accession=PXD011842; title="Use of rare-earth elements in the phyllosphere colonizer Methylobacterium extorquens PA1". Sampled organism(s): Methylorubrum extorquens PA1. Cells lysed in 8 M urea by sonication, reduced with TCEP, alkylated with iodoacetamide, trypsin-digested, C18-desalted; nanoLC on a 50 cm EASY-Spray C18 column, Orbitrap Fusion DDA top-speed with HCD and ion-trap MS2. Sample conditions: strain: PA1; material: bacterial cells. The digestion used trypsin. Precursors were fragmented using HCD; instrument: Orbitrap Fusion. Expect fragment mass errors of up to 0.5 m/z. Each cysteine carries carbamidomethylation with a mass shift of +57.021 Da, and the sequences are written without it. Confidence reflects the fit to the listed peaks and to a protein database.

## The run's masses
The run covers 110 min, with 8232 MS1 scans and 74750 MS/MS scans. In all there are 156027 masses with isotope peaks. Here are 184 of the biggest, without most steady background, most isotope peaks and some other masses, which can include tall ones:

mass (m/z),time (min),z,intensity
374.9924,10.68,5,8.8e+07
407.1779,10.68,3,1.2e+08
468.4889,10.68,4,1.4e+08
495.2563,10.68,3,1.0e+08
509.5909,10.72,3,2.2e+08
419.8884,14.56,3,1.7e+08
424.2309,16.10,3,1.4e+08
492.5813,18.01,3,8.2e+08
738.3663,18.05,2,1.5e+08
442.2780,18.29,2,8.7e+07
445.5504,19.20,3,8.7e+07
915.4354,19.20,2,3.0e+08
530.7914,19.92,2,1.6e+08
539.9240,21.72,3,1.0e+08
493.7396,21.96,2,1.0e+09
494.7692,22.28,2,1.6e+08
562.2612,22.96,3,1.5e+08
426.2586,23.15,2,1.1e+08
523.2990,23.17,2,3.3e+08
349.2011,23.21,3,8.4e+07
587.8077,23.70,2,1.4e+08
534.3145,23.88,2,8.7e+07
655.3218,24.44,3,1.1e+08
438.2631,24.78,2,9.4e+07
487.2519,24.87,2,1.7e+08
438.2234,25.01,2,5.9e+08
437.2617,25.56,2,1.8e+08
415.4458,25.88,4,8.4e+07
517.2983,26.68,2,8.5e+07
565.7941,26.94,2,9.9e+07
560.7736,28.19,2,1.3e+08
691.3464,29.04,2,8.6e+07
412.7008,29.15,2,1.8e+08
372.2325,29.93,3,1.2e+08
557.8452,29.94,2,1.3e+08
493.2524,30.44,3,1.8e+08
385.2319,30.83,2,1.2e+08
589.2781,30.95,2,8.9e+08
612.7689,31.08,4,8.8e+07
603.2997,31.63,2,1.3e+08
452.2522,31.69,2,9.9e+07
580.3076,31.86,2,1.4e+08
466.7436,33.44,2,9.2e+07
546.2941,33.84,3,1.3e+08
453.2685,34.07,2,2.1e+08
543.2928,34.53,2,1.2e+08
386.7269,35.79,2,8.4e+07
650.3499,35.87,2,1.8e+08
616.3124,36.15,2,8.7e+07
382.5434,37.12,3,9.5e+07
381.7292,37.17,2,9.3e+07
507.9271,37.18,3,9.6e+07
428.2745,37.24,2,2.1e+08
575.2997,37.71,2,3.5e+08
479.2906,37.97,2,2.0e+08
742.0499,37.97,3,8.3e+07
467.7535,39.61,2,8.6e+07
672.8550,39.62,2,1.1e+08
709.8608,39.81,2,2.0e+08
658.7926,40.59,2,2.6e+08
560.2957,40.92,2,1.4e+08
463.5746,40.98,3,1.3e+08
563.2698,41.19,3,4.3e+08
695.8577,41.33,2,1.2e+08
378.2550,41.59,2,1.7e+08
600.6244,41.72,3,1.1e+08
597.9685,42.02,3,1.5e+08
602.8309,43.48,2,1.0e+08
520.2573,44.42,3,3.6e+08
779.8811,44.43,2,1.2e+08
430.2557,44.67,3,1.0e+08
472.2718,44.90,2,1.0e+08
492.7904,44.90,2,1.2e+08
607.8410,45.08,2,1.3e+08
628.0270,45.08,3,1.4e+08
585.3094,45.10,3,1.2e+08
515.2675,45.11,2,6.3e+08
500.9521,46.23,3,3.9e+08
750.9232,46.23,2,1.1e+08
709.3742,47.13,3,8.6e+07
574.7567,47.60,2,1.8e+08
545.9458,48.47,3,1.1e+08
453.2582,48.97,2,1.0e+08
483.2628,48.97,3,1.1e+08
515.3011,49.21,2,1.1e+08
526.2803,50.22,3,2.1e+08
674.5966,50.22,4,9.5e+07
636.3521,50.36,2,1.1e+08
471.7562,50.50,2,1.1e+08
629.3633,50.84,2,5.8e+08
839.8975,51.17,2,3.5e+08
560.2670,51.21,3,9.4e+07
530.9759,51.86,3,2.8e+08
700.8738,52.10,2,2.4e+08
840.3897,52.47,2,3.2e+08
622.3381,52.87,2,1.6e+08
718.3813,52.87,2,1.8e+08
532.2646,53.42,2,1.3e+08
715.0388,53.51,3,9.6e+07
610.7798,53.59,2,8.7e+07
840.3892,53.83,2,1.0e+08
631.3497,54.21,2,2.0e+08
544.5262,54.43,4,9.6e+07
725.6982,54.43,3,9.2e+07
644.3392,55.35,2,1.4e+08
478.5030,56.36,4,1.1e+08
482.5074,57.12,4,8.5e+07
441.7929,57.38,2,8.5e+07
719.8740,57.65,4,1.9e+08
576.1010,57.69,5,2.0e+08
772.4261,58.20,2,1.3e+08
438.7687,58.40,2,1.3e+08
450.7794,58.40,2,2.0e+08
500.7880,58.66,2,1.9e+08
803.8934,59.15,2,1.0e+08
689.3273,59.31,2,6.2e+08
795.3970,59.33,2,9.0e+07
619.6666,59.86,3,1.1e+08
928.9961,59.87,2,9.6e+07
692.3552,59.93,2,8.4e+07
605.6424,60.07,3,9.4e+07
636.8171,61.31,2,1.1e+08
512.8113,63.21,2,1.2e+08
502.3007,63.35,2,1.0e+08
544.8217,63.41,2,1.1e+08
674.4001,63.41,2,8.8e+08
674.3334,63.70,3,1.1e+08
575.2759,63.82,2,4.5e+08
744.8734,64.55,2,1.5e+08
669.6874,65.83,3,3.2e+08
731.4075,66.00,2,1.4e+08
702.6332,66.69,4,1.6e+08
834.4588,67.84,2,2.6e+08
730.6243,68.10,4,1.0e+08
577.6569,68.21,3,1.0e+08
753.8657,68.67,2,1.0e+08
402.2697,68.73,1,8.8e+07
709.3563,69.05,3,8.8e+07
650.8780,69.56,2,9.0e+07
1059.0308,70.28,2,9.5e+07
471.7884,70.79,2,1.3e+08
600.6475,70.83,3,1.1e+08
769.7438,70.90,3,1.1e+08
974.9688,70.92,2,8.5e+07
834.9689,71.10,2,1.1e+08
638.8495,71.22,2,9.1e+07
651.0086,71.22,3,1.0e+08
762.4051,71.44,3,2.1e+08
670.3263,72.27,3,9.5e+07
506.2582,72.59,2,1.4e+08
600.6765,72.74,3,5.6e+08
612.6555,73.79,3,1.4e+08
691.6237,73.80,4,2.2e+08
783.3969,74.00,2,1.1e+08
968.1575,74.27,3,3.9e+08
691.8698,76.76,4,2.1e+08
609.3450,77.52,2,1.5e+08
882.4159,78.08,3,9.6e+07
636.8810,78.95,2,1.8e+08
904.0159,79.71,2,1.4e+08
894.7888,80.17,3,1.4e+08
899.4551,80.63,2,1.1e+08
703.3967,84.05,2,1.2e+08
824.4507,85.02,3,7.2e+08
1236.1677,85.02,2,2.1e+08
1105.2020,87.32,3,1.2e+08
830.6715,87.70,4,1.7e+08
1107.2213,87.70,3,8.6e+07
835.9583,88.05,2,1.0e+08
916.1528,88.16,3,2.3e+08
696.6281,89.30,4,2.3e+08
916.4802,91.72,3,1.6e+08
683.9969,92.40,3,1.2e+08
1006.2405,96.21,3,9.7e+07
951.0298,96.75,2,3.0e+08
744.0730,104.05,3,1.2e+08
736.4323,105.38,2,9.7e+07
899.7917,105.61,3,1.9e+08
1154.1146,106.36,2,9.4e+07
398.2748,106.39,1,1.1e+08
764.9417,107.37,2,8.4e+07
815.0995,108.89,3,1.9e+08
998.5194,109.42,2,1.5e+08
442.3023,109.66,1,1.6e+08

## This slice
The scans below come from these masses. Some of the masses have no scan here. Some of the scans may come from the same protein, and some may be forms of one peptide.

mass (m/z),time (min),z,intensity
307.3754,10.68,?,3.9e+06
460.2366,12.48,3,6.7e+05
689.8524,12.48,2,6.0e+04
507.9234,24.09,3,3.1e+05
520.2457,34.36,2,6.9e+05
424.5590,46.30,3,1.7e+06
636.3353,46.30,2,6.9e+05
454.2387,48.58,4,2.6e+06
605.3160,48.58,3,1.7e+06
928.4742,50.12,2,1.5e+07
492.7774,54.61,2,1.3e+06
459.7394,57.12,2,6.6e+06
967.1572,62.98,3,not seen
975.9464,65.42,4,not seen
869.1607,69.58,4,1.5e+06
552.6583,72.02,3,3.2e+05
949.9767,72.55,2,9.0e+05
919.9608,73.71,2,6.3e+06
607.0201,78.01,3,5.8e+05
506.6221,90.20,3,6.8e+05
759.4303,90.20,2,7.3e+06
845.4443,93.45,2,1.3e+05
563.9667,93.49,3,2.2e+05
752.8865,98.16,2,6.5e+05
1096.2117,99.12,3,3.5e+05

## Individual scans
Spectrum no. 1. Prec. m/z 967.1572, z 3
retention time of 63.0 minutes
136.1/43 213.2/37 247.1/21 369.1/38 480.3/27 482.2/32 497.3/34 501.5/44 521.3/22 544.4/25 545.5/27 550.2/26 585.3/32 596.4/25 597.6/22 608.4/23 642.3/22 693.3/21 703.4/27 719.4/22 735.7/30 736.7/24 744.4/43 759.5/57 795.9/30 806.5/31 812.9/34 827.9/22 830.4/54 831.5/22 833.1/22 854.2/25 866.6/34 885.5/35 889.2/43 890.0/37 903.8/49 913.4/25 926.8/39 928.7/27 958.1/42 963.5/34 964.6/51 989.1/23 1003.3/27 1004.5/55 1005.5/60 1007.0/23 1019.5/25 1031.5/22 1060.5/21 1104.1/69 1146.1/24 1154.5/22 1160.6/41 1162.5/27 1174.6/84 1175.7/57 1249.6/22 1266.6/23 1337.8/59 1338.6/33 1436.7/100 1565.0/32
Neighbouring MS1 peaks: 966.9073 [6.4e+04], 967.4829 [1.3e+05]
What each peak is: -
Peptide matches: no peptide assigned

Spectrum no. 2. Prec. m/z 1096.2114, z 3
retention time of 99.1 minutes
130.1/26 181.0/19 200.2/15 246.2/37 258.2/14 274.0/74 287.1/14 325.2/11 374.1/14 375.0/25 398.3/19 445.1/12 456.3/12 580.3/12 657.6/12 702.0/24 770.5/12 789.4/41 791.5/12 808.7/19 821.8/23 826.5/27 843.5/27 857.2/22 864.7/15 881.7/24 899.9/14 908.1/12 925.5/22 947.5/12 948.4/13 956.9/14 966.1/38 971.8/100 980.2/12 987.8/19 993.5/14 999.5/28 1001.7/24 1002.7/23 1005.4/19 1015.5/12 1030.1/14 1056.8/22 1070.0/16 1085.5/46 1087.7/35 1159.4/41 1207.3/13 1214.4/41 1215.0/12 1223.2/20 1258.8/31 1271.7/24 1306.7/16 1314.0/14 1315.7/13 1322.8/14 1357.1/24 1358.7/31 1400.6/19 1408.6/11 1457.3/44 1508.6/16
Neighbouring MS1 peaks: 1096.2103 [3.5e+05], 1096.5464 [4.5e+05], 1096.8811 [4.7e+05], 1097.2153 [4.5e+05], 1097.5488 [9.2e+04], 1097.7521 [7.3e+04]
What each peak is:
| m/z | ion |
|---|---|
| 971.8 | y26^3+ |
| 274.0 | y2 or b2 |
| 1085.5 | y19^2+ |
| 246.2 | a2 |
| 1087.7 | y9 |
| 826.5 | y14^2+ |
| 843.5 | b8 |
| 375.0 | b3 or y3 |
| 1271.7 | y11 |
| 1056.8 | y18^2+ |
| 1005.4 | y27^3+ |
| 1400.6 | y12 |
| 1408.6 | y25^2+ |
Peptide matches: {"SWTPTAQAQFGFLVTHNEAISIADYYTVR": 0.90}
Source protein: Homospermidine synthase (BK022_15140, A0A1S1P7Z3, Methylorubrum extorquens)

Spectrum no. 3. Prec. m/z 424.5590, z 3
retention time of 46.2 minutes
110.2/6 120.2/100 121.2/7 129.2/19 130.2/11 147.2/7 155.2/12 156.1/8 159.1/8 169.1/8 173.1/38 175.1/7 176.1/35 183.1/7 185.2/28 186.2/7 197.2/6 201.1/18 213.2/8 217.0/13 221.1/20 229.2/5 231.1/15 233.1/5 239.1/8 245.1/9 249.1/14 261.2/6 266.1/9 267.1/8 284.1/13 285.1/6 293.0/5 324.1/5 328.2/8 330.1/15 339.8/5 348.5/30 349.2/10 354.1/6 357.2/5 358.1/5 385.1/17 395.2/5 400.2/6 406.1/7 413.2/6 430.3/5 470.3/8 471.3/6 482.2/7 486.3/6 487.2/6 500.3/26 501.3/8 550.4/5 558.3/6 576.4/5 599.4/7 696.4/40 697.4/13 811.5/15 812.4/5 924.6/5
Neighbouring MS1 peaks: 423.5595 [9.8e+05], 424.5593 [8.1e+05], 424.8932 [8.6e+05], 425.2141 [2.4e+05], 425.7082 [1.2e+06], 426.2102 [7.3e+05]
What each peak is:
| m/z | ion |
|---|---|
| 120.2 | imm F |
| 696.4 | y6 |
| 500.3 | y4 |
| 221.1 | a2 |
| 129.2 | y1-H2O |
| 385.1 | y3 |
| 330.1 | b3-H2O |
| 231.1 | b2-H2O or b4^2+ |
| 811.5 | y7 |
| 249.1 | b2 |
| 697.4 | y6 13C |
| 284.1 | y2 |
| 501.3 | y4 13C |
| 147.2 | y1 |
| 599.4 | y5 |
| 110.2 | imm H |
| 558.3 | b5-H2O |
| 812.4 | y7 13C |
| 576.4 | b5 |
| 924.6 | y8 |
Peptide matches: {"FTVIDPVDTHK": 0.99}
Source protein: Homospermidine synthase (BK022_15140, A0A1S1P7Z3, Methylorubrum extorquens)

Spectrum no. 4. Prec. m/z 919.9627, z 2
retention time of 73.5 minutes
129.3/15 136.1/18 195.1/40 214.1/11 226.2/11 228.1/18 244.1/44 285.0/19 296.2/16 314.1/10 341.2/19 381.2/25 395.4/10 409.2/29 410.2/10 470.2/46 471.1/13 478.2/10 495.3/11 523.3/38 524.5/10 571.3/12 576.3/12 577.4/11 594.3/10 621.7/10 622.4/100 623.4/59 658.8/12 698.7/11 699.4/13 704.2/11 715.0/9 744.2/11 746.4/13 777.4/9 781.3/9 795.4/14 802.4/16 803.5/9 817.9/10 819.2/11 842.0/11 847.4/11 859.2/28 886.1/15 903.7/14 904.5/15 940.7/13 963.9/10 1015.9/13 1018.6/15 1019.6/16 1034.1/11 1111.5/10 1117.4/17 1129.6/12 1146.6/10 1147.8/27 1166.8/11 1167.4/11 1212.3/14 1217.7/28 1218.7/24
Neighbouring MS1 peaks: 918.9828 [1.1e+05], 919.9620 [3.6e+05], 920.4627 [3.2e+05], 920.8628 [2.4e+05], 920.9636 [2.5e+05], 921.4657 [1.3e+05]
What each peak is:
| m/z | ion |
|---|---|
| 622.4 | b6 |
| 470.2 | y4 |
| 244.1 | y2 |
| 523.3 | b5 |
| 409.2 | b4 |
| 1217.7 | y12 |
| 381.2 | a4 |
| 1218.7 | y12 13C |
| 802.4 | y8 |
| 1019.6 | b10-H2O |
| 296.2 | b3 |
| 1018.6 | y10 |
| 471.1 | y4 13C |
| 571.3 | y5 |
| 658.8 | y13^2+ |
| 495.3 | a5 |
| 226.2 | y2-H2O |
| 594.3 | a6 |
| 1146.6 | y11 |
| 410.2 | b4 13C |
Peptide matches: {"(-17.03)-QALLNVAQDTGSSTPEPK": 0.99}
Source protein: Homospermidine synthase (BK022_15140, A0A1S1P7Z3, Methylorubrum extorquens)

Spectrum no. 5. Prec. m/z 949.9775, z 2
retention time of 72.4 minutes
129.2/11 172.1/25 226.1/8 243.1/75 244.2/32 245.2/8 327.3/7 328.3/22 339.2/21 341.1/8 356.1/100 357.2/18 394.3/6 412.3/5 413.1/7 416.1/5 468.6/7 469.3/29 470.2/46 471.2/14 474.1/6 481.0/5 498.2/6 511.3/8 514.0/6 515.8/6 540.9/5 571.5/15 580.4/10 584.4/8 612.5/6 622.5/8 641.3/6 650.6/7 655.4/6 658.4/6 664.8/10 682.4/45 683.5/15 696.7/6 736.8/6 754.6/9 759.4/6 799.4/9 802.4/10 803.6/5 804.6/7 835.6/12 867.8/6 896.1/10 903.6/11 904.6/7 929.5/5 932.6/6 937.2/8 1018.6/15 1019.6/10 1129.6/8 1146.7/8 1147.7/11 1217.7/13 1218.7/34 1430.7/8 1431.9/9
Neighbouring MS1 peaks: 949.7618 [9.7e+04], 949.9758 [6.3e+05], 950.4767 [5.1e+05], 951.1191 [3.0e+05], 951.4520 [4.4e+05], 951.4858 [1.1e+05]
Against scan 4, the neutral mass is about 60.03 Da heavier. Shared peaks include scan 4's y4, y5, y8, y10, y11 and y12. Moved by the same mass: scan 4's b3 to 356.1, b4 to 469.3, b6 to 682.4.
What each peak is:
| m/z | ion |
|---|---|
| 356.1 | b3 |
| 243.1 | b2 |
| 470.2 | y4 |
| 682.4 | b6 |
| 469.3 | b4 |
| 172.1 | b1 |
| 328.3 | a3 |
| 339.2 | b3-NH3 |
| 357.2 | b3 13C |
| 571.5 | y5 |
| 1018.6 | y10 |
| 683.5 | b6 13C |
| 471.2 | y4 13C |
| 1217.7 | y12 |
| 903.6 | y9 |
| 129.2 | y1-H2O |
| 802.4 | y8 |
| 1019.6 | y10 13C |
| 226.1 | b2-NH3 or y2-H2O |
| 1146.7 | y11 |
| 1129.6 | y11-NH3 |
| 1430.7 | y14 |
| 904.6 | y9 13C |
| 641.3 | y6-NH3 |
| 658.4 | y6 |
| 803.6 | y8 13C |
Peptide matches: {"(+43.01)-QALLNVAQDTGSSTPEPK": 0.90}
Source protein: Homospermidine synthase (BK022_15140, A0A1S1P7Z3, Methylorubrum extorquens)

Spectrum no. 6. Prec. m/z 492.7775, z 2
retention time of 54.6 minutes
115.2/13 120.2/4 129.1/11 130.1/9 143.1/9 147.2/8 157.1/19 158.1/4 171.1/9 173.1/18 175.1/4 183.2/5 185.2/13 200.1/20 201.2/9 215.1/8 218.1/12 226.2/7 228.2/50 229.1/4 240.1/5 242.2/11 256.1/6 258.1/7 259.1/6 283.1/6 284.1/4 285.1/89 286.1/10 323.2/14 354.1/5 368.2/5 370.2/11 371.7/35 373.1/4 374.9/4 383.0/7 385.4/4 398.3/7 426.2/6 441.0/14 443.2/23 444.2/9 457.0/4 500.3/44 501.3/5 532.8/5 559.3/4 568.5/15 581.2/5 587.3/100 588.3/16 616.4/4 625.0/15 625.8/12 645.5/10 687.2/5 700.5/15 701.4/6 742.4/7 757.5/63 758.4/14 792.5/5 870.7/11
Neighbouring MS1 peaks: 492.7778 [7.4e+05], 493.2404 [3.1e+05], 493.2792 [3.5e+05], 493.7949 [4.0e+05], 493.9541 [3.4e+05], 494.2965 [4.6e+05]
What each peak is: -
Peptide matches: no confident match

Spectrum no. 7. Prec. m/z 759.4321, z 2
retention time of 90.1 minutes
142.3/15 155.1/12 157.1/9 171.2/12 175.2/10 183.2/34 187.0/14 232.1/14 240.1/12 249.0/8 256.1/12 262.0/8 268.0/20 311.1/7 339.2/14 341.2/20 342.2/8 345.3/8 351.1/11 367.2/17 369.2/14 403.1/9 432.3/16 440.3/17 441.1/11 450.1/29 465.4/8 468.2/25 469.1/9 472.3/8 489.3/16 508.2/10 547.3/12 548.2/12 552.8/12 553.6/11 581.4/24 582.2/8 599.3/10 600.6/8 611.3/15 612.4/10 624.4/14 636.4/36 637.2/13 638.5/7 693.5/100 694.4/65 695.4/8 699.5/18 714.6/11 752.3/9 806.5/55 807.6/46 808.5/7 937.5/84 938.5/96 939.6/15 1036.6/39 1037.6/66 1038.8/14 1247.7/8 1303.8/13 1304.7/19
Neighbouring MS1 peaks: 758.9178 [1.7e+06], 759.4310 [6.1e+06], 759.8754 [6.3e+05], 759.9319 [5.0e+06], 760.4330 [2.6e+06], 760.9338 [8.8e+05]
What each peak is:
| m/z | ion |
|---|---|
| 693.5 | y7 |
| 937.5 | y9 |
| 806.5 | y8 |
| 1036.6 | y10 |
| 636.4 | y6 |
| 581.4 | b6 |
| 341.2 | a4 |
| 432.3 | y4 |
| 489.3 | y5 |
| 232.1 | y2 |
| 369.2 | b4 |
| 1303.8 | y13 |
| 175.2 | y1 |
| 157.1 | y1-H2O |
| 345.3 | y3 |
| 472.3 | y5-NH3 |
| 582.2 | b6 13C |
Peptide matches: {"ITGPIVMIGFGSIGR": 0.99}
Source protein: Homospermidine synthase (BK022_15140, A0A1S1P7Z3, Methylorubrum extorquens)

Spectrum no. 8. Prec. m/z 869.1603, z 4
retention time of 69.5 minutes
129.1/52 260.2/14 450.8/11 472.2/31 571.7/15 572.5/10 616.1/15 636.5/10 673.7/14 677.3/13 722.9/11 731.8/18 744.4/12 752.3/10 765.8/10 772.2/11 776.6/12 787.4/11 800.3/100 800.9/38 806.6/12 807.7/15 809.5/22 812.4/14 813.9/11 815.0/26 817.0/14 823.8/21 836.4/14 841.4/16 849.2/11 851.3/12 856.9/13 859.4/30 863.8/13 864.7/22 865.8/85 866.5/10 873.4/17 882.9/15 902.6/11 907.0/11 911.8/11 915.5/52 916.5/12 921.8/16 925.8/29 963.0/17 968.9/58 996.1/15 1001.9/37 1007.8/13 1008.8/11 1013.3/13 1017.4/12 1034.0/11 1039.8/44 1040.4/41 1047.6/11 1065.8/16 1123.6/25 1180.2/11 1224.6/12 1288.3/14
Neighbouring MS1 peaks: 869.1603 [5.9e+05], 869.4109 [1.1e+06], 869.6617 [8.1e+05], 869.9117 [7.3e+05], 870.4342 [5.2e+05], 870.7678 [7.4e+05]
What each peak is:
| m/z | ion |
|---|---|
| 129.1 | y1-H2O |
| 1040.4 | b19^2+ |
| 864.7 | prec-H2O^4+ |
| 260.2 | y2 |
| 812.4 | y7-NH3 |
Peptide matches: {"GFALFTGKAGCAACHSTWRFTDDSFHDIGLK": 0.35, "something unlisted": 0.65}
Source protein: Methylamine utilization protein MauG (Mchl_0559, B7L1U1, Methylorubrum extorquens), if the peptide is right

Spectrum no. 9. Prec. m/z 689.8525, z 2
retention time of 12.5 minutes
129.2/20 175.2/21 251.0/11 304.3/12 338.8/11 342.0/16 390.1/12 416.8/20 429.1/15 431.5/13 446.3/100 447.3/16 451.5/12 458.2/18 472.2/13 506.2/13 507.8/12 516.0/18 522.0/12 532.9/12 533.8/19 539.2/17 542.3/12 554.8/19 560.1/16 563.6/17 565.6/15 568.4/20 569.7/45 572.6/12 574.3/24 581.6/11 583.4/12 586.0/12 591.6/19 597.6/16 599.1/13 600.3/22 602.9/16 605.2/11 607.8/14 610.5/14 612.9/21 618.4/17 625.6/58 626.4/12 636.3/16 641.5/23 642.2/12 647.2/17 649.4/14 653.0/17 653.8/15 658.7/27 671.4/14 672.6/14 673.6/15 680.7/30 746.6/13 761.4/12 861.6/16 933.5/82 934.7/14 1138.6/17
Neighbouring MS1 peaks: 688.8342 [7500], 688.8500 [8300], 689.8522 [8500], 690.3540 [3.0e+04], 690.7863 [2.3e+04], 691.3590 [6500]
What each peak is:
| m/z | ion |
|---|---|
| 446.3 | y4 |
| 933.5 | b8 |
| 625.6 | y11^2+ |
| 569.7 | y10^2+ |
| 680.7 | prec-H2O^2+ |
| 175.2 | y1 |
| 618.4 | y6 |
| 861.6 | y8 |
| 447.3 | y4 13C |
| 431.5 | y8^2+ |
| 761.4 | b6 |
Peptide matches: {"KIFEDKGDPSSR": 0.99}
Source protein: Magnesium transport protein CorA (BK022_09005, A0A1S1P6U6, Methylorubrum extorquens)

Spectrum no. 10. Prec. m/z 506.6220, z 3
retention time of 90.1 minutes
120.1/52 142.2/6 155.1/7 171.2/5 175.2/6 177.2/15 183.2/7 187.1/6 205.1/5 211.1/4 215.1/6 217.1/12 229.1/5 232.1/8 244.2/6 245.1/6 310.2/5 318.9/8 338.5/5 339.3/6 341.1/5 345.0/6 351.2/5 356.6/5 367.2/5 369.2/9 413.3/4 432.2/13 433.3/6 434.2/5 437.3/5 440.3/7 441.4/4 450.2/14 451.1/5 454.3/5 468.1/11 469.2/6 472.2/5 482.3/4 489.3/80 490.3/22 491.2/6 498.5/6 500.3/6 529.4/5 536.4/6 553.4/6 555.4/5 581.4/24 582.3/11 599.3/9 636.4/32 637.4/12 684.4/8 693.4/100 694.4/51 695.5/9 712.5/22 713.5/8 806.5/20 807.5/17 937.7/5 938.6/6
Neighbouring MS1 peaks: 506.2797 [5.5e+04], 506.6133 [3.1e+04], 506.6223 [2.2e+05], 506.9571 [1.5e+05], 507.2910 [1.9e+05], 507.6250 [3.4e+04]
The same neutral mass as scan 7, at another charge and at about the same time. Recurring here: scan 7's b6, y1, y2, y4, y5, y6, y7 and y8.
What each peak is:
| m/z | ion |
|---|---|
| 693.4 | y7 |
| 489.3 | y5 |
| 120.1 | imm F |
| 694.4 | y7 13C |
| 636.4 | y6 |
| 581.4 | b6 |
| 712.5 | b7 |
| 490.3 | y5 13C |
| 806.5 | y8 |
| 432.2 | y4 |
| 637.4 | y6 13C |
| 582.3 | b6 13C |
| 369.2 | b4 |
| 232.1 | y2 |
| 713.5 | b7 13C |
| 553.4 | a6 |
| 244.2 | a3 |
| 175.2 | y1 |
| 187.1 | a2 |
| 351.2 | b4-H2O |
| 482.3 | b5 |
| 413.3 | b8^2+ |
Peptide matches: {"ITGPIVMIGFGSIGR": 0.99}
Source protein: Homospermidine synthase (BK022_15140, A0A1S1P7Z3, Methylorubrum extorquens)

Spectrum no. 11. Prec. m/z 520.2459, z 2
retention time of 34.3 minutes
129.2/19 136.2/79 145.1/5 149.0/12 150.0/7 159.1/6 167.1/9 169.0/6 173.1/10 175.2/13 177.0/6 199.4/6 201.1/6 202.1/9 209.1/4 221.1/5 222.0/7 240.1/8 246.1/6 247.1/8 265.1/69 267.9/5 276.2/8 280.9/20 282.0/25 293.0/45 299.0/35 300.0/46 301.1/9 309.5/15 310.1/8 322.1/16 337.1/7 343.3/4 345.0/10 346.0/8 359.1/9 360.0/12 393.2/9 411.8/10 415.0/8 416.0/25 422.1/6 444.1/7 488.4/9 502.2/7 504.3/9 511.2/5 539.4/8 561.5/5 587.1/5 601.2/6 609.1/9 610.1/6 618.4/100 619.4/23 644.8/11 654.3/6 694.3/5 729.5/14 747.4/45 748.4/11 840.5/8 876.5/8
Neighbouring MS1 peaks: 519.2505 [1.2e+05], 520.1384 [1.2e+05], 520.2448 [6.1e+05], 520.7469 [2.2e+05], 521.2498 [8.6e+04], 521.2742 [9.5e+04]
What each peak is:
| m/z | ion |
|---|---|
| 618.4 | y5 |
| 265.1 | a2 |
| 293.0 | b2 |
| 747.4 | y6 |
| 619.4 | y5 13C |
| 322.1 | y2 |
| 175.2 | y1 |
| 748.4 | y6 13C |
| 393.2 | y3 |
| 504.3 | y4-NH3 |
| 876.5 | y7 |
| 422.1 | b3 |
| 511.2 | prec-H2O^2+ |
Peptide matches: {"YEEPQAFR": 0.99}
Source protein: Magnesium transport protein CorA (BK022_09005, A0A1S1P6U6, Methylorubrum extorquens)

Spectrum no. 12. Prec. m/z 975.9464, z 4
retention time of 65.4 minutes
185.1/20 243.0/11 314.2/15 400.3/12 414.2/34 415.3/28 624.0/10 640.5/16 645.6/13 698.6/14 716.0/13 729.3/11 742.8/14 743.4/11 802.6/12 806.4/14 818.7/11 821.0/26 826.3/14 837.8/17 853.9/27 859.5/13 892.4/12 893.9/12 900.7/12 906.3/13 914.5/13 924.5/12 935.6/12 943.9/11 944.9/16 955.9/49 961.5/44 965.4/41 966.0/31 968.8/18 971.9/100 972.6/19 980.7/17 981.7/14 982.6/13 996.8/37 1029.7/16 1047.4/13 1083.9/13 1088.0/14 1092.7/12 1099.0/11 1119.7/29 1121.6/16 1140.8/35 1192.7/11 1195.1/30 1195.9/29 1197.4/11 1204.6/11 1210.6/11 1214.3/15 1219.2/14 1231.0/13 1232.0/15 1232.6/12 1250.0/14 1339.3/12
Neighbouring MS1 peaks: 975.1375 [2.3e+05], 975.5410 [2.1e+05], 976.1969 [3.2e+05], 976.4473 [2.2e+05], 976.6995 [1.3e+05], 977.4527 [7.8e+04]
What each peak is: -
Peptide matches: no peptide assigned

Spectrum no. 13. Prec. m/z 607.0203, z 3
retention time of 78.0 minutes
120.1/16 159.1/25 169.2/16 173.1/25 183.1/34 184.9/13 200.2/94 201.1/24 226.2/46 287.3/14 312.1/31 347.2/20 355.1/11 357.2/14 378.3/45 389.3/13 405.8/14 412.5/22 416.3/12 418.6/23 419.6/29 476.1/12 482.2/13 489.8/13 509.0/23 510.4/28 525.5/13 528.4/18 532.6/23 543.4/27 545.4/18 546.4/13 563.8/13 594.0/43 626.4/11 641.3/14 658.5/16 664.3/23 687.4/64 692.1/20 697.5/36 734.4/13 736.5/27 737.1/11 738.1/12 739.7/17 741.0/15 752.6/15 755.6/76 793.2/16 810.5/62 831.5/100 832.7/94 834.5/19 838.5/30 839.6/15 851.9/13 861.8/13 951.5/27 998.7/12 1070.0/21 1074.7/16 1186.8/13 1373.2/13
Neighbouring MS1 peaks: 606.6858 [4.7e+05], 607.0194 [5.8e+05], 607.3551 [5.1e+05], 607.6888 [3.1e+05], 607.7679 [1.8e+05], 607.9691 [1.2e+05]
What each peak is:
| m/z | ion |
|---|---|
| 755.6 | y7 |
| 687.4 | b13^2+ |
| 378.3 | y7^2+ |
| 838.5 | b8 |
| 510.4 | b5-H2O or y14^3+ |
| 951.5 | b9 |
| 545.4 | y5 |
| 528.4 | b5 or y5-NH3 |
| 658.5 | y6 |
| 839.6 | b8 13C |
Peptide matches: {"YGAHVPNVLIPLVAEVK": 0.85, "something unlisted": 0.15}
Source protein: Cobyrinic acid a,c-diamide synthase (TK0001_0415, A0A2N9AI37, Methylorubrum extorquens)

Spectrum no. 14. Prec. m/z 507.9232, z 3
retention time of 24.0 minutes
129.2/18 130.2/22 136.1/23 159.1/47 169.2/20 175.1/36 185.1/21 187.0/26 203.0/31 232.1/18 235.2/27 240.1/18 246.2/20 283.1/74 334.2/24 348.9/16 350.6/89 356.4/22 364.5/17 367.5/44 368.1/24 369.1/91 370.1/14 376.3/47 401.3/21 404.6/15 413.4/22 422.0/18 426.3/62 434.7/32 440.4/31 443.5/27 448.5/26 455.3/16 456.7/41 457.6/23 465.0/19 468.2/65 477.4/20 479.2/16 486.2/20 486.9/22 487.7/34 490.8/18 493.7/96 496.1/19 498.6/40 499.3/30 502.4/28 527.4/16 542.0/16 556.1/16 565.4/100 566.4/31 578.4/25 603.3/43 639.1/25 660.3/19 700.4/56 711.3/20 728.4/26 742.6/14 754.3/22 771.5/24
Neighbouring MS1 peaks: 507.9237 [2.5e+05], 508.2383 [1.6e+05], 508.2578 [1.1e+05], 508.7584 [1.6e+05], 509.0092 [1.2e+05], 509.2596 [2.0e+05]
What each peak is:
| m/z | ion |
|---|---|
| 565.4 | y5 |
| 369.1 | y3 |
| 468.2 | y4 |
| 426.3 | y11^3+ |
| 376.3 | y6^2+ |
| 159.1 | imm W |
| 175.1 | y1 |
| 566.4 | y5 13C |
| 639.1 | y11^2+ |
| 771.5 | b7 |
| 246.2 | b2 |
| 232.1 | y2 |
| 479.2 | b8^2+ |
| 370.1 | y3 13C |
Peptide matches: {"(+43.01)-SDGPKKDWPVHGR": 0.60, "SDGPKK(+43.01)DWPVHGR": 0.15, "SDGPK(+43.01)KDWPVHGR": 0.10, "something unlisted": 0.15}
Positional isomers that this scan does not fully resolve.
Source protein: Homospermidine synthase (BK022_15140, A0A1S1P7Z3, Methylorubrum extorquens)

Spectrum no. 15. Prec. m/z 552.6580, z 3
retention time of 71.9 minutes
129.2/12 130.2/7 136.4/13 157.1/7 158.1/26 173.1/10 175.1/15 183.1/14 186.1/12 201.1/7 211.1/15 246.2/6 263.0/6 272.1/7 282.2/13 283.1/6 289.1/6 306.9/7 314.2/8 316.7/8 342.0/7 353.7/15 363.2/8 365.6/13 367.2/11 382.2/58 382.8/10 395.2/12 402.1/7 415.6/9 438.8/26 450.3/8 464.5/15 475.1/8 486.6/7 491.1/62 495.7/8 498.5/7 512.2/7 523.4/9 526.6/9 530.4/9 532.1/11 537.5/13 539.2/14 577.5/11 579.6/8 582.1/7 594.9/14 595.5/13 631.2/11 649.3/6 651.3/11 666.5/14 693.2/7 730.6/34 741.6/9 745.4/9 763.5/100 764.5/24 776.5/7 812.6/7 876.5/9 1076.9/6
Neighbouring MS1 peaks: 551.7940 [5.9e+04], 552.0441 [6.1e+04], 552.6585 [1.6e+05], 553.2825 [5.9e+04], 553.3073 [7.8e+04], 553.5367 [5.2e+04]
What each peak is:
| m/z | ion |
|---|---|
| 763.5 | y7 |
| 491.1 | y14^3+ |
| 382.2 | y7^2+ or b8-H2O^2+ |
| 158.1 | a2 or y1-NH3 |
| 438.8 | y8^2+ |
| 764.5 | y7 13C |
| 175.1 | y1 |
| 539.2 | y10^2+ or b11^2+ |
| 666.5 | y6 |
| 595.5 | y11^2+ |
| 186.1 | b2 |
| 631.2 | y12^2+ |
| 741.6 | b15^2+ |
| 876.5 | y8 |
| 745.4 | y7-H2O |
| 579.6 | y5 |
| 450.3 | b5-NH3 |
| 157.1 | y1-H2O |
Peptide matches: {"NAPLALSLLPSGPHLR": 0.99}
Source protein: Cobyrinic acid a,c-diamide synthase (TK0001_0415, A0A2N9AI37, Methylorubrum extorquens)

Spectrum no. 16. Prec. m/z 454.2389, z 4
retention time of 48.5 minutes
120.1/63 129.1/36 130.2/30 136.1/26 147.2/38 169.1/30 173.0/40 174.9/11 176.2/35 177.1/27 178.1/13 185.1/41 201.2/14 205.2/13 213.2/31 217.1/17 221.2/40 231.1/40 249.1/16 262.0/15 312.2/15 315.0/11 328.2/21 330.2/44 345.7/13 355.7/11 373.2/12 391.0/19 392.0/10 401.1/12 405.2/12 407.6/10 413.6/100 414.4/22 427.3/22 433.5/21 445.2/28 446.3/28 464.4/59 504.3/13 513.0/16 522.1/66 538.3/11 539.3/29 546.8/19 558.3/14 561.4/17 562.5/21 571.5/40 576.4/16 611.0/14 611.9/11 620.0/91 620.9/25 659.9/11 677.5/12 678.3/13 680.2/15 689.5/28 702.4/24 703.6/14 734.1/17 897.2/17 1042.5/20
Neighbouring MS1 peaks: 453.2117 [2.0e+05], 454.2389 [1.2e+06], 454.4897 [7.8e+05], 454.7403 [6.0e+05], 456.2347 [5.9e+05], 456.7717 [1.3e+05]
Against scan 3, the neutral mass is about 542.27 Da heavier. Shared peaks include that scan's b2, b5 and y1. Moved by the same mass: that scan's y4 to 1042.5 (y9 here).
What each peak is:
| m/z | ion |
|---|---|
| 413.6 | y11^3+ or y7^2+ |
| 620.0 | y11^2+ |
| 522.1 | y9^2+ |
| 120.1 | imm F |
| 464.4 | y8^2+ |
| 330.2 | b3-H2O |
| 231.1 | b2-H2O or b4^2+ |
| 571.5 | y10^2+ |
| 221.2 | a2 |
| 147.2 | y1 |
| 129.1 | y1-H2O |
| 446.3 | y4 |
| 689.5 | y6 |
| 1042.5 | y9 |
| 734.1 | y13^2+ |
| 561.4 | y5 |
| 249.1 | b2 |
| 576.4 | b5 |
| 262.0 | y2 |
| 558.3 | b5-H2O |
| 677.5 | y12^2+ |
Peptide matches: {"FTVIDPVDTHKDLADK": 0.99}
Source protein: Homospermidine synthase (BK022_15140, A0A1S1P7Z3, Methylorubrum extorquens)

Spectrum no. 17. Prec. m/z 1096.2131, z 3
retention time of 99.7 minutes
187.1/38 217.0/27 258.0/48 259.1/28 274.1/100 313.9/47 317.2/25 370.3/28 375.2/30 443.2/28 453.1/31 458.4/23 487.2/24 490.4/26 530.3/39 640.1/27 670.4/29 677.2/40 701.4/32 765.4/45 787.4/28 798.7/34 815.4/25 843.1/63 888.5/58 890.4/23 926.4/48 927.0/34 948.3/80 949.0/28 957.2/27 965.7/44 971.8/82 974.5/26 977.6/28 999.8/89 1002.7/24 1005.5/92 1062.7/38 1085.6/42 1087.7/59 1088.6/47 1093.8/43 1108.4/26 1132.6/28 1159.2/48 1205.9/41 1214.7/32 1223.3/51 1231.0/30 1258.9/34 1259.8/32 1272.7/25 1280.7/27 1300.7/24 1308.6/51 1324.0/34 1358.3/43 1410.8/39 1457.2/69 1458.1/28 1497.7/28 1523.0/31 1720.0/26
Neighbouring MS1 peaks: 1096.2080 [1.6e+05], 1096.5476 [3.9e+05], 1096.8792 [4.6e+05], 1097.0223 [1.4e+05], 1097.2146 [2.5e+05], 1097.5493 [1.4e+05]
Same precursor as scan 2. The peaks in common include that scan's y9, y26^3+ and y27^3+.
What each peak is:
| m/z | ion |
|---|---|
| 274.1 | y2 or b2 |
| 1005.5 | y27^3+ |
| 971.8 | y26^3+ |
| 1457.2 | y26^2+ or b26^2+ |
| 1087.7 | y9 |
| 926.4 | y16^2+ |
| 1088.6 | y9 13C |
| 701.4 | y5 |
| 375.2 | y3 |
| 1497.7 | y13-NH3 |
| 815.4 | a8 or y21^3+ |
Peptide matches: {"SWTPTAQAQFGFLVTHNEAISIADYYTVR": 0.90}
Source protein: Homospermidine synthase (BK022_15140, A0A1S1P7Z3, Methylorubrum extorquens)

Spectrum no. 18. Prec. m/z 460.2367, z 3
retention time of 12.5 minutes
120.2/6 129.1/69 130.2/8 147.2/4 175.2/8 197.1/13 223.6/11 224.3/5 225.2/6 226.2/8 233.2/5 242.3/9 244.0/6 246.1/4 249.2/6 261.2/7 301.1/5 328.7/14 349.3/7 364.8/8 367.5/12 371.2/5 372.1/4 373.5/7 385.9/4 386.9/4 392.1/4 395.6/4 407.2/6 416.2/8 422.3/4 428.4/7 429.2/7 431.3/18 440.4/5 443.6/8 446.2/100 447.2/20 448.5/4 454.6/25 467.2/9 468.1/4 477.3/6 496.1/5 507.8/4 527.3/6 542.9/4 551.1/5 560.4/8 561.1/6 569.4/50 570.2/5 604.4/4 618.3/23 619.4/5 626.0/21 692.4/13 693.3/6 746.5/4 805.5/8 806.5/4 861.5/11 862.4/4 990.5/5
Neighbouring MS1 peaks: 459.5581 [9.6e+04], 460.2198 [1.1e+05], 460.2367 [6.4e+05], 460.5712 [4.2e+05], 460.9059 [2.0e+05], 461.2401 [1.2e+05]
The same neutral mass as scan 9, at another charge and at about the same time. The peaks in common include scan 9's y1, y4, y6, y8, y8^2+, y10^2+ and y11^2+.
What each peak is:
| m/z | ion |
|---|---|
| 446.2 | y4 |
| 569.4 | y10^2+ |
| 454.6 | prec-H2O^3+ |
| 618.3 | y6 |
| 626.0 | y11^2+ |
| 447.2 | y4 13C |
| 431.3 | y8^2+ |
| 223.6 | y4^2+ |
| 861.5 | y8 |
| 467.2 | b8^2+ |
| 242.3 | b2 |
| 175.2 | y1 |
| 428.4 | y4-H2O |
| 349.3 | y3 |
| 120.2 | imm F |
| 619.4 | y6 13C |
| 990.5 | y9 |
| 746.5 | y7 |
| 862.4 | y8 13C |
Peptide matches: {"KIFEDKGDPSSR": 0.99}
Source protein: Magnesium transport protein CorA (BK022_09005, A0A1S1P6U6, Methylorubrum extorquens)

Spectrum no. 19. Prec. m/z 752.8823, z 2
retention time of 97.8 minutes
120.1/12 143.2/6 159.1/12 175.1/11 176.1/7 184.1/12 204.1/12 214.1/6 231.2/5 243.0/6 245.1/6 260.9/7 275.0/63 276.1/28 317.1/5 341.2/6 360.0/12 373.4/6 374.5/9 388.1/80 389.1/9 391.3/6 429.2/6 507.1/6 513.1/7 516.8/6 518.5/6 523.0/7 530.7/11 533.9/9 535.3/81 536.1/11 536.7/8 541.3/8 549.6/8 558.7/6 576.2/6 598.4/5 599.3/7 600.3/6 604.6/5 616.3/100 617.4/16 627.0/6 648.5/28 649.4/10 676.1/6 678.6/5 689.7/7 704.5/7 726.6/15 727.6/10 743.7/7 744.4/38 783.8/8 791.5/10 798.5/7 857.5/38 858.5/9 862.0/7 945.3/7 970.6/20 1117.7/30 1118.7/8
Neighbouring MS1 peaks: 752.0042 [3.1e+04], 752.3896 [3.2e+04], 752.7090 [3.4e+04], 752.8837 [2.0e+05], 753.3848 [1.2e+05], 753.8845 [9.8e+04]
What each peak is:
| m/z | ion |
|---|---|
| 616.3 | y6 |
| 535.3 | b4 |
| 388.1 | b3 |
| 275.0 | b2 |
| 744.4 | y7 |
| 857.5 | y8 |
| 1117.7 | y10 |
| 648.5 | b5 |
| 970.6 | y9 |
| 617.4 | y6 13C |
| 360.0 | a3 |
| 120.1 | imm F |
| 204.1 | b1 |
| 536.1 | b4 13C |
| 175.1 | y1 |
| 649.4 | b5 13C |
| 389.1 | b3 13C |
| 858.5 | y8 13C |
| 1118.7 | y10 13C |
| 599.3 | y6-NH3 |
| 391.3 | y3 |
| 507.1 | a4 |
| 598.4 | y6-H2O |
Peptide matches: {"(+43.01)-CAIFLLQPGADTR": 0.90}
Source protein: Homospermidine synthase (BK022_15140, A0A1S1P7Z3, Methylorubrum extorquens)

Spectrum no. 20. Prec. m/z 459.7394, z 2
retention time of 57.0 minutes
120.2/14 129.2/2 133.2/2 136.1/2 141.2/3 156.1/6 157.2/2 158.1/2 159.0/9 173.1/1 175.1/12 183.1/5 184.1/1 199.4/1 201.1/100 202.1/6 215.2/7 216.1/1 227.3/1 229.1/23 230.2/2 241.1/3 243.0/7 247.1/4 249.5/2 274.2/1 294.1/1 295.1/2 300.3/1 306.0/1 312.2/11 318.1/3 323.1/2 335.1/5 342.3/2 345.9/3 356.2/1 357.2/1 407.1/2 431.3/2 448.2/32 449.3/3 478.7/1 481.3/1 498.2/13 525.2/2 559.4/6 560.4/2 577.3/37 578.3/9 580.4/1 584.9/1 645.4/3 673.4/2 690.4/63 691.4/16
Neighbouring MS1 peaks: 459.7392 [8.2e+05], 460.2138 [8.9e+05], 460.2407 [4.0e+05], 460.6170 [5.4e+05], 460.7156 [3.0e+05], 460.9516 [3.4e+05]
What each peak is:
| m/z | ion |
|---|---|
| 201.1 | a2 |
| 690.4 | y5 |
| 577.3 | y4 |
| 448.2 | y3 |
| 229.1 | b2 |
| 691.4 | y5 13C |
| 175.1 | y1 |
| 578.3 | y4 13C |
| 559.4 | y4-H2O |
| 335.1 | y2 |
| 449.3 | y3 13C |
| 318.1 | y2-NH3 |
| 431.3 | y3-NH3 |
| 342.3 | b3 |
| 560.4 | y4-H2O 13C |
Peptide matches: {"DILELCR": 0.99}
Source protein: Homospermidine synthase (BK022_15140, A0A1S1P7Z3, Methylorubrum extorquens)

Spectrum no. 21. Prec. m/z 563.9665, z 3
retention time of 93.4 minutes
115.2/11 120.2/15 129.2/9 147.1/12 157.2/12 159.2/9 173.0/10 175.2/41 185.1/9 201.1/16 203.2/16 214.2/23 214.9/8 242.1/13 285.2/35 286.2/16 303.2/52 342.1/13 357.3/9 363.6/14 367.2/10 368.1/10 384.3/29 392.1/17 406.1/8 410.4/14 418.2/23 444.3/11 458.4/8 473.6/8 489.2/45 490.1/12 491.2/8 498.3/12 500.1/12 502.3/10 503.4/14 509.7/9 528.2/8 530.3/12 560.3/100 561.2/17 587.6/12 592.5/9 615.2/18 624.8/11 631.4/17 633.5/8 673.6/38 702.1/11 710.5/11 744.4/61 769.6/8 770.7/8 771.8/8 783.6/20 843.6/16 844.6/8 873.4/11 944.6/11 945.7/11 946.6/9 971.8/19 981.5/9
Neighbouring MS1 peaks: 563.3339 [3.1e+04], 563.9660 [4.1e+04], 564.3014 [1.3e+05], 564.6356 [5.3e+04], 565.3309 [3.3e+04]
What each peak is:
| m/z | ion |
|---|---|
| 560.3 | y6 |
| 744.4 | y8 or y15^2+ |
| 303.2 | y3 |
| 489.2 | y5 |
| 175.2 | y1 |
| 673.6 | y7 |
| 285.2 | y3-H2O |
| 418.2 | y4 |
| 561.2 | y6 13C |
| 203.2 | b2 |
| 157.2 | y1-H2O |
| 490.1 | y5 13C |
| 873.4 | y9 |
| 944.6 | y10 |
| 502.3 | b5 |
| 185.1 | b2-H2O |
| 592.5 | b12-H2O^2+ |
Peptide matches: {"TTTVVMLAEALAADGAR": 0.99}
Source protein: Cobyrinic acid a,c-diamide synthase (TK0001_0415, A0A2N9AI37, Methylorubrum extorquens)

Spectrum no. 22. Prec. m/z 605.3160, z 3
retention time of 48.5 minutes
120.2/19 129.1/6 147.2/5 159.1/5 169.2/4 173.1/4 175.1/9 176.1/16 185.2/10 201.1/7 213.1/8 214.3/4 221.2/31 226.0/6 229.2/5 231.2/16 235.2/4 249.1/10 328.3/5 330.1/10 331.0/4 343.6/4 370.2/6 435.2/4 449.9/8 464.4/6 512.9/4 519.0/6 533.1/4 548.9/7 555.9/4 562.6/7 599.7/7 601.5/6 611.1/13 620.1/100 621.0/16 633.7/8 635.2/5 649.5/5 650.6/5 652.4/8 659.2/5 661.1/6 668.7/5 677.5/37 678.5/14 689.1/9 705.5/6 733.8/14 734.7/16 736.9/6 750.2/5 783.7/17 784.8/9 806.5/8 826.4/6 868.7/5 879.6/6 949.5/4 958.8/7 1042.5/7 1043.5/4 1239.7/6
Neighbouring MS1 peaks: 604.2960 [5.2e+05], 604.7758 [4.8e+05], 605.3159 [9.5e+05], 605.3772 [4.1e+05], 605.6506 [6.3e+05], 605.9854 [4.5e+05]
The same neutral mass as scan 16, in a different charge state and at about the same time. The peaks in common include scan 16's b2, y1, y6, y8^2+, y9, y11^2+, y12^2+ and y13^2+.
What each peak is:
| m/z | ion |
|---|---|
| 620.1 | y11^2+ |
| 677.5 | y12^2+ |
| 221.2 | a2 |
| 120.2 | imm F |
| 783.7 | y14^2+ |
| 231.2 | b2-H2O or b4^2+ |
| 733.8 | y13^2+ |
| 611.1 | y11-H2O^2+ |
| 249.1 | b2 |
| 330.1 | b3-H2O |
| 689.1 | y6 |
| 1042.5 | y9 |
| 129.1 | y1-H2O |
| 826.4 | y7 |
| 464.4 | y8^2+ |
| 147.2 | y1 |
| 1043.5 | y9 13C |
Peptide matches: {"FTVIDPVDTHKDLADK": 0.99}
Source protein: Homospermidine synthase (BK022_15140, A0A1S1P7Z3, Methylorubrum extorquens)

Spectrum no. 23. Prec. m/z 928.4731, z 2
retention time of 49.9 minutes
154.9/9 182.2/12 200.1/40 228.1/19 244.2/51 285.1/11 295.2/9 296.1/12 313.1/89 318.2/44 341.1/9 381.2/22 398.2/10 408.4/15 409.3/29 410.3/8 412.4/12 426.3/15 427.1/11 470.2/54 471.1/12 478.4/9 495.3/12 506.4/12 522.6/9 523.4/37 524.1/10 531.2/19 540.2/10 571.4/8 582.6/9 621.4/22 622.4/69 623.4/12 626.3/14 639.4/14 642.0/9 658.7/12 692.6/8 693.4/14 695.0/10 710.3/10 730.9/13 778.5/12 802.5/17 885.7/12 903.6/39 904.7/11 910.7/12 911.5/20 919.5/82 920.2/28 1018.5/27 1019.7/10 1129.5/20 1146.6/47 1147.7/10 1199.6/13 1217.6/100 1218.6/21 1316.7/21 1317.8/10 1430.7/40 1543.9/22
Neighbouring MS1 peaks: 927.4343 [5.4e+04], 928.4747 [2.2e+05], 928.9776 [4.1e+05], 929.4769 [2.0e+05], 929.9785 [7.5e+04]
Relative to scan 4, this peptide measures about 17.02 Da heavier. Shared peaks include that scan's y2, y4, y5, y8, y10, y11 and y12. Shifted by that mass: that scan's b3 to 313.1, b4 to 426.3, b5 to 540.2, b6 to 639.4.
What each peak is:
| m/z | ion |
|---|---|
| 1217.6 | y12 |
| 313.1 | b3 |
| 919.5 | prec-H2O^2+ |
| 622.4 | b6-NH3 |
| 470.2 | y4 |
| 244.2 | y2 |
| 1146.6 | y11 |
| 1430.7 | y14 |
| 200.1 | b2 |
| 903.6 | y9 |
| 523.4 | b5-NH3 |
| 409.3 | b4-NH3 |
| 1018.5 | y10 |
| 1543.9 | y15 |
| 621.4 | b6-H2O |
| 1316.7 | y13 |
| 1218.6 | y12 13C |
| 1129.5 | y11-NH3 |
| 802.5 | y8 |
| 408.4 | b4-H2O |
| 426.3 | b4 |
| 639.4 | b6 |
| 693.4 | b7-NH3 |
| 1199.6 | y12-H2O |
| 623.4 | b6-NH3 13C |
| 471.1 | y4 13C |
| 296.1 | b3-NH3 |
| 182.2 | b2-H2O |
| 904.7 | y9 13C |
| 285.1 | a3 |
| 1147.7 | y11 13C |
| 540.2 | b5 |
| 1317.8 | y13 13C |
| 1019.7 | y10 13C |
| 710.3 | b7 |
| 295.2 | b3-H2O |
| 571.4 | y5 |
| 410.3 | b4-NH3 13C |
| 692.6 | b7-H2O |
Peptide matches: {"QALLNVAQDTGSSTPEPK": 0.99}
Source protein: Homospermidine synthase (BK022_15140, A0A1S1P7Z3, Methylorubrum extorquens)

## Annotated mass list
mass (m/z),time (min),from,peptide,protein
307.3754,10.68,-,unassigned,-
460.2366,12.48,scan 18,KIFEDKGDPSSR,Magnesium transport protein CorA (A0A1S1P6U6)
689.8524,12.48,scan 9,KIFEDKGDPSSR,Magnesium transport protein CorA (A0A1S1P6U6)
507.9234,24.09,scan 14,(+43.01)-SDGPKKDWPVHGR (site uncertain),Homospermidine synthase (A0A1S1P7Z3)
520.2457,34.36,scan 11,YEEPQAFR,Magnesium transport protein CorA (A0A1S1P6U6)
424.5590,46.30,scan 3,FTVIDPVDTHK,Homospermidine synthase (A0A1S1P7Z3)
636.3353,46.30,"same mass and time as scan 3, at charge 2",FTVIDPVDTHK,Homospermidine synthase (A0A1S1P7Z3)
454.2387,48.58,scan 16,FTVIDPVDTHKDLADK,Homospermidine synthase (A0A1S1P7Z3)
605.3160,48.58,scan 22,FTVIDPVDTHKDLADK,Homospermidine synthase (A0A1S1P7Z3)
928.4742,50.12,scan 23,QALLNVAQDTGSSTPEPK,Homospermidine synthase (A0A1S1P7Z3)
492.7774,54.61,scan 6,unassigned,-
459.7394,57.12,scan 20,DILELCR,Homospermidine synthase (A0A1S1P7Z3)
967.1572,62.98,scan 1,unassigned,-
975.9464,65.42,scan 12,unassigned,-
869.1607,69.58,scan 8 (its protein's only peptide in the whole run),GFALFTGKAGCAACHSTWRFTDDSFHDIGLK (only a guess),"Methylamine utilization protein MauG (B7L1U1), if the peptide is right (rests on one peptide)"
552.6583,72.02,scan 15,NAPLALSLLPSGPHLR,"Cobyrinic acid a,c-diamide synthase (A0A2N9AI37)"
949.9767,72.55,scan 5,(+43.01)-QALLNVAQDTGSSTPEPK,Homospermidine synthase (A0A1S1P7Z3)
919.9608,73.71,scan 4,(-17.03)-QALLNVAQDTGSSTPEPK,Homospermidine synthase (A0A1S1P7Z3)
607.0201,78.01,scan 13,YGAHVPNVLIPLVAEVK,"Cobyrinic acid a,c-diamide synthase (A0A2N9AI37)"
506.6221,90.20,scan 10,ITGPIVMIGFGSIGR,Homospermidine synthase (A0A1S1P7Z3)
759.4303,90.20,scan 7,ITGPIVMIGFGSIGR,Homospermidine synthase (A0A1S1P7Z3)
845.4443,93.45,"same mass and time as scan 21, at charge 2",TTTVVMLAEALAADGAR,"Cobyrinic acid a,c-diamide synthase (A0A2N9AI37)"
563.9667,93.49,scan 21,TTTVVMLAEALAADGAR,"Cobyrinic acid a,c-diamide synthase (A0A2N9AI37)"
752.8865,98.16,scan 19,(+43.01)-CAIFLLQPGADTR,Homospermidine synthase (A0A1S1P7Z3)
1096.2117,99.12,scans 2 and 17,SWTPTAQAQFGFLVTHNEAISIADYYTVR,Homospermidine synthase (A0A1S1P7Z3)

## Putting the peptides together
- Scans 2, 3, 4, 5, 7, 10, 14, 16, 17, 19, 20, 22 and 23: 8 peptides of Homospermidine synthase (BK022_15140, A0A1S1P7Z3, Methylorubrum extorquens). These scans cover residues 2-29, 46-61, 104-110, 177-194, 271-283 and 286-314 of its 482 residues.
- Scans 9, 11 and 18: 2 peptides of Magnesium transport protein CorA (BK022_09005, A0A1S1P6U6, Methylorubrum extorquens). These scans cover residues 112-119 and 171-182 of its 334 residues.
- Scans 13, 15 and 21: 3 peptides of Cobyrinic acid a,c-diamide synthase (TK0001_0415, A0A2N9AI37, Methylorubrum extorquens). These scans cover residues 20-36, 99-114 and 279-295 of its 301 residues.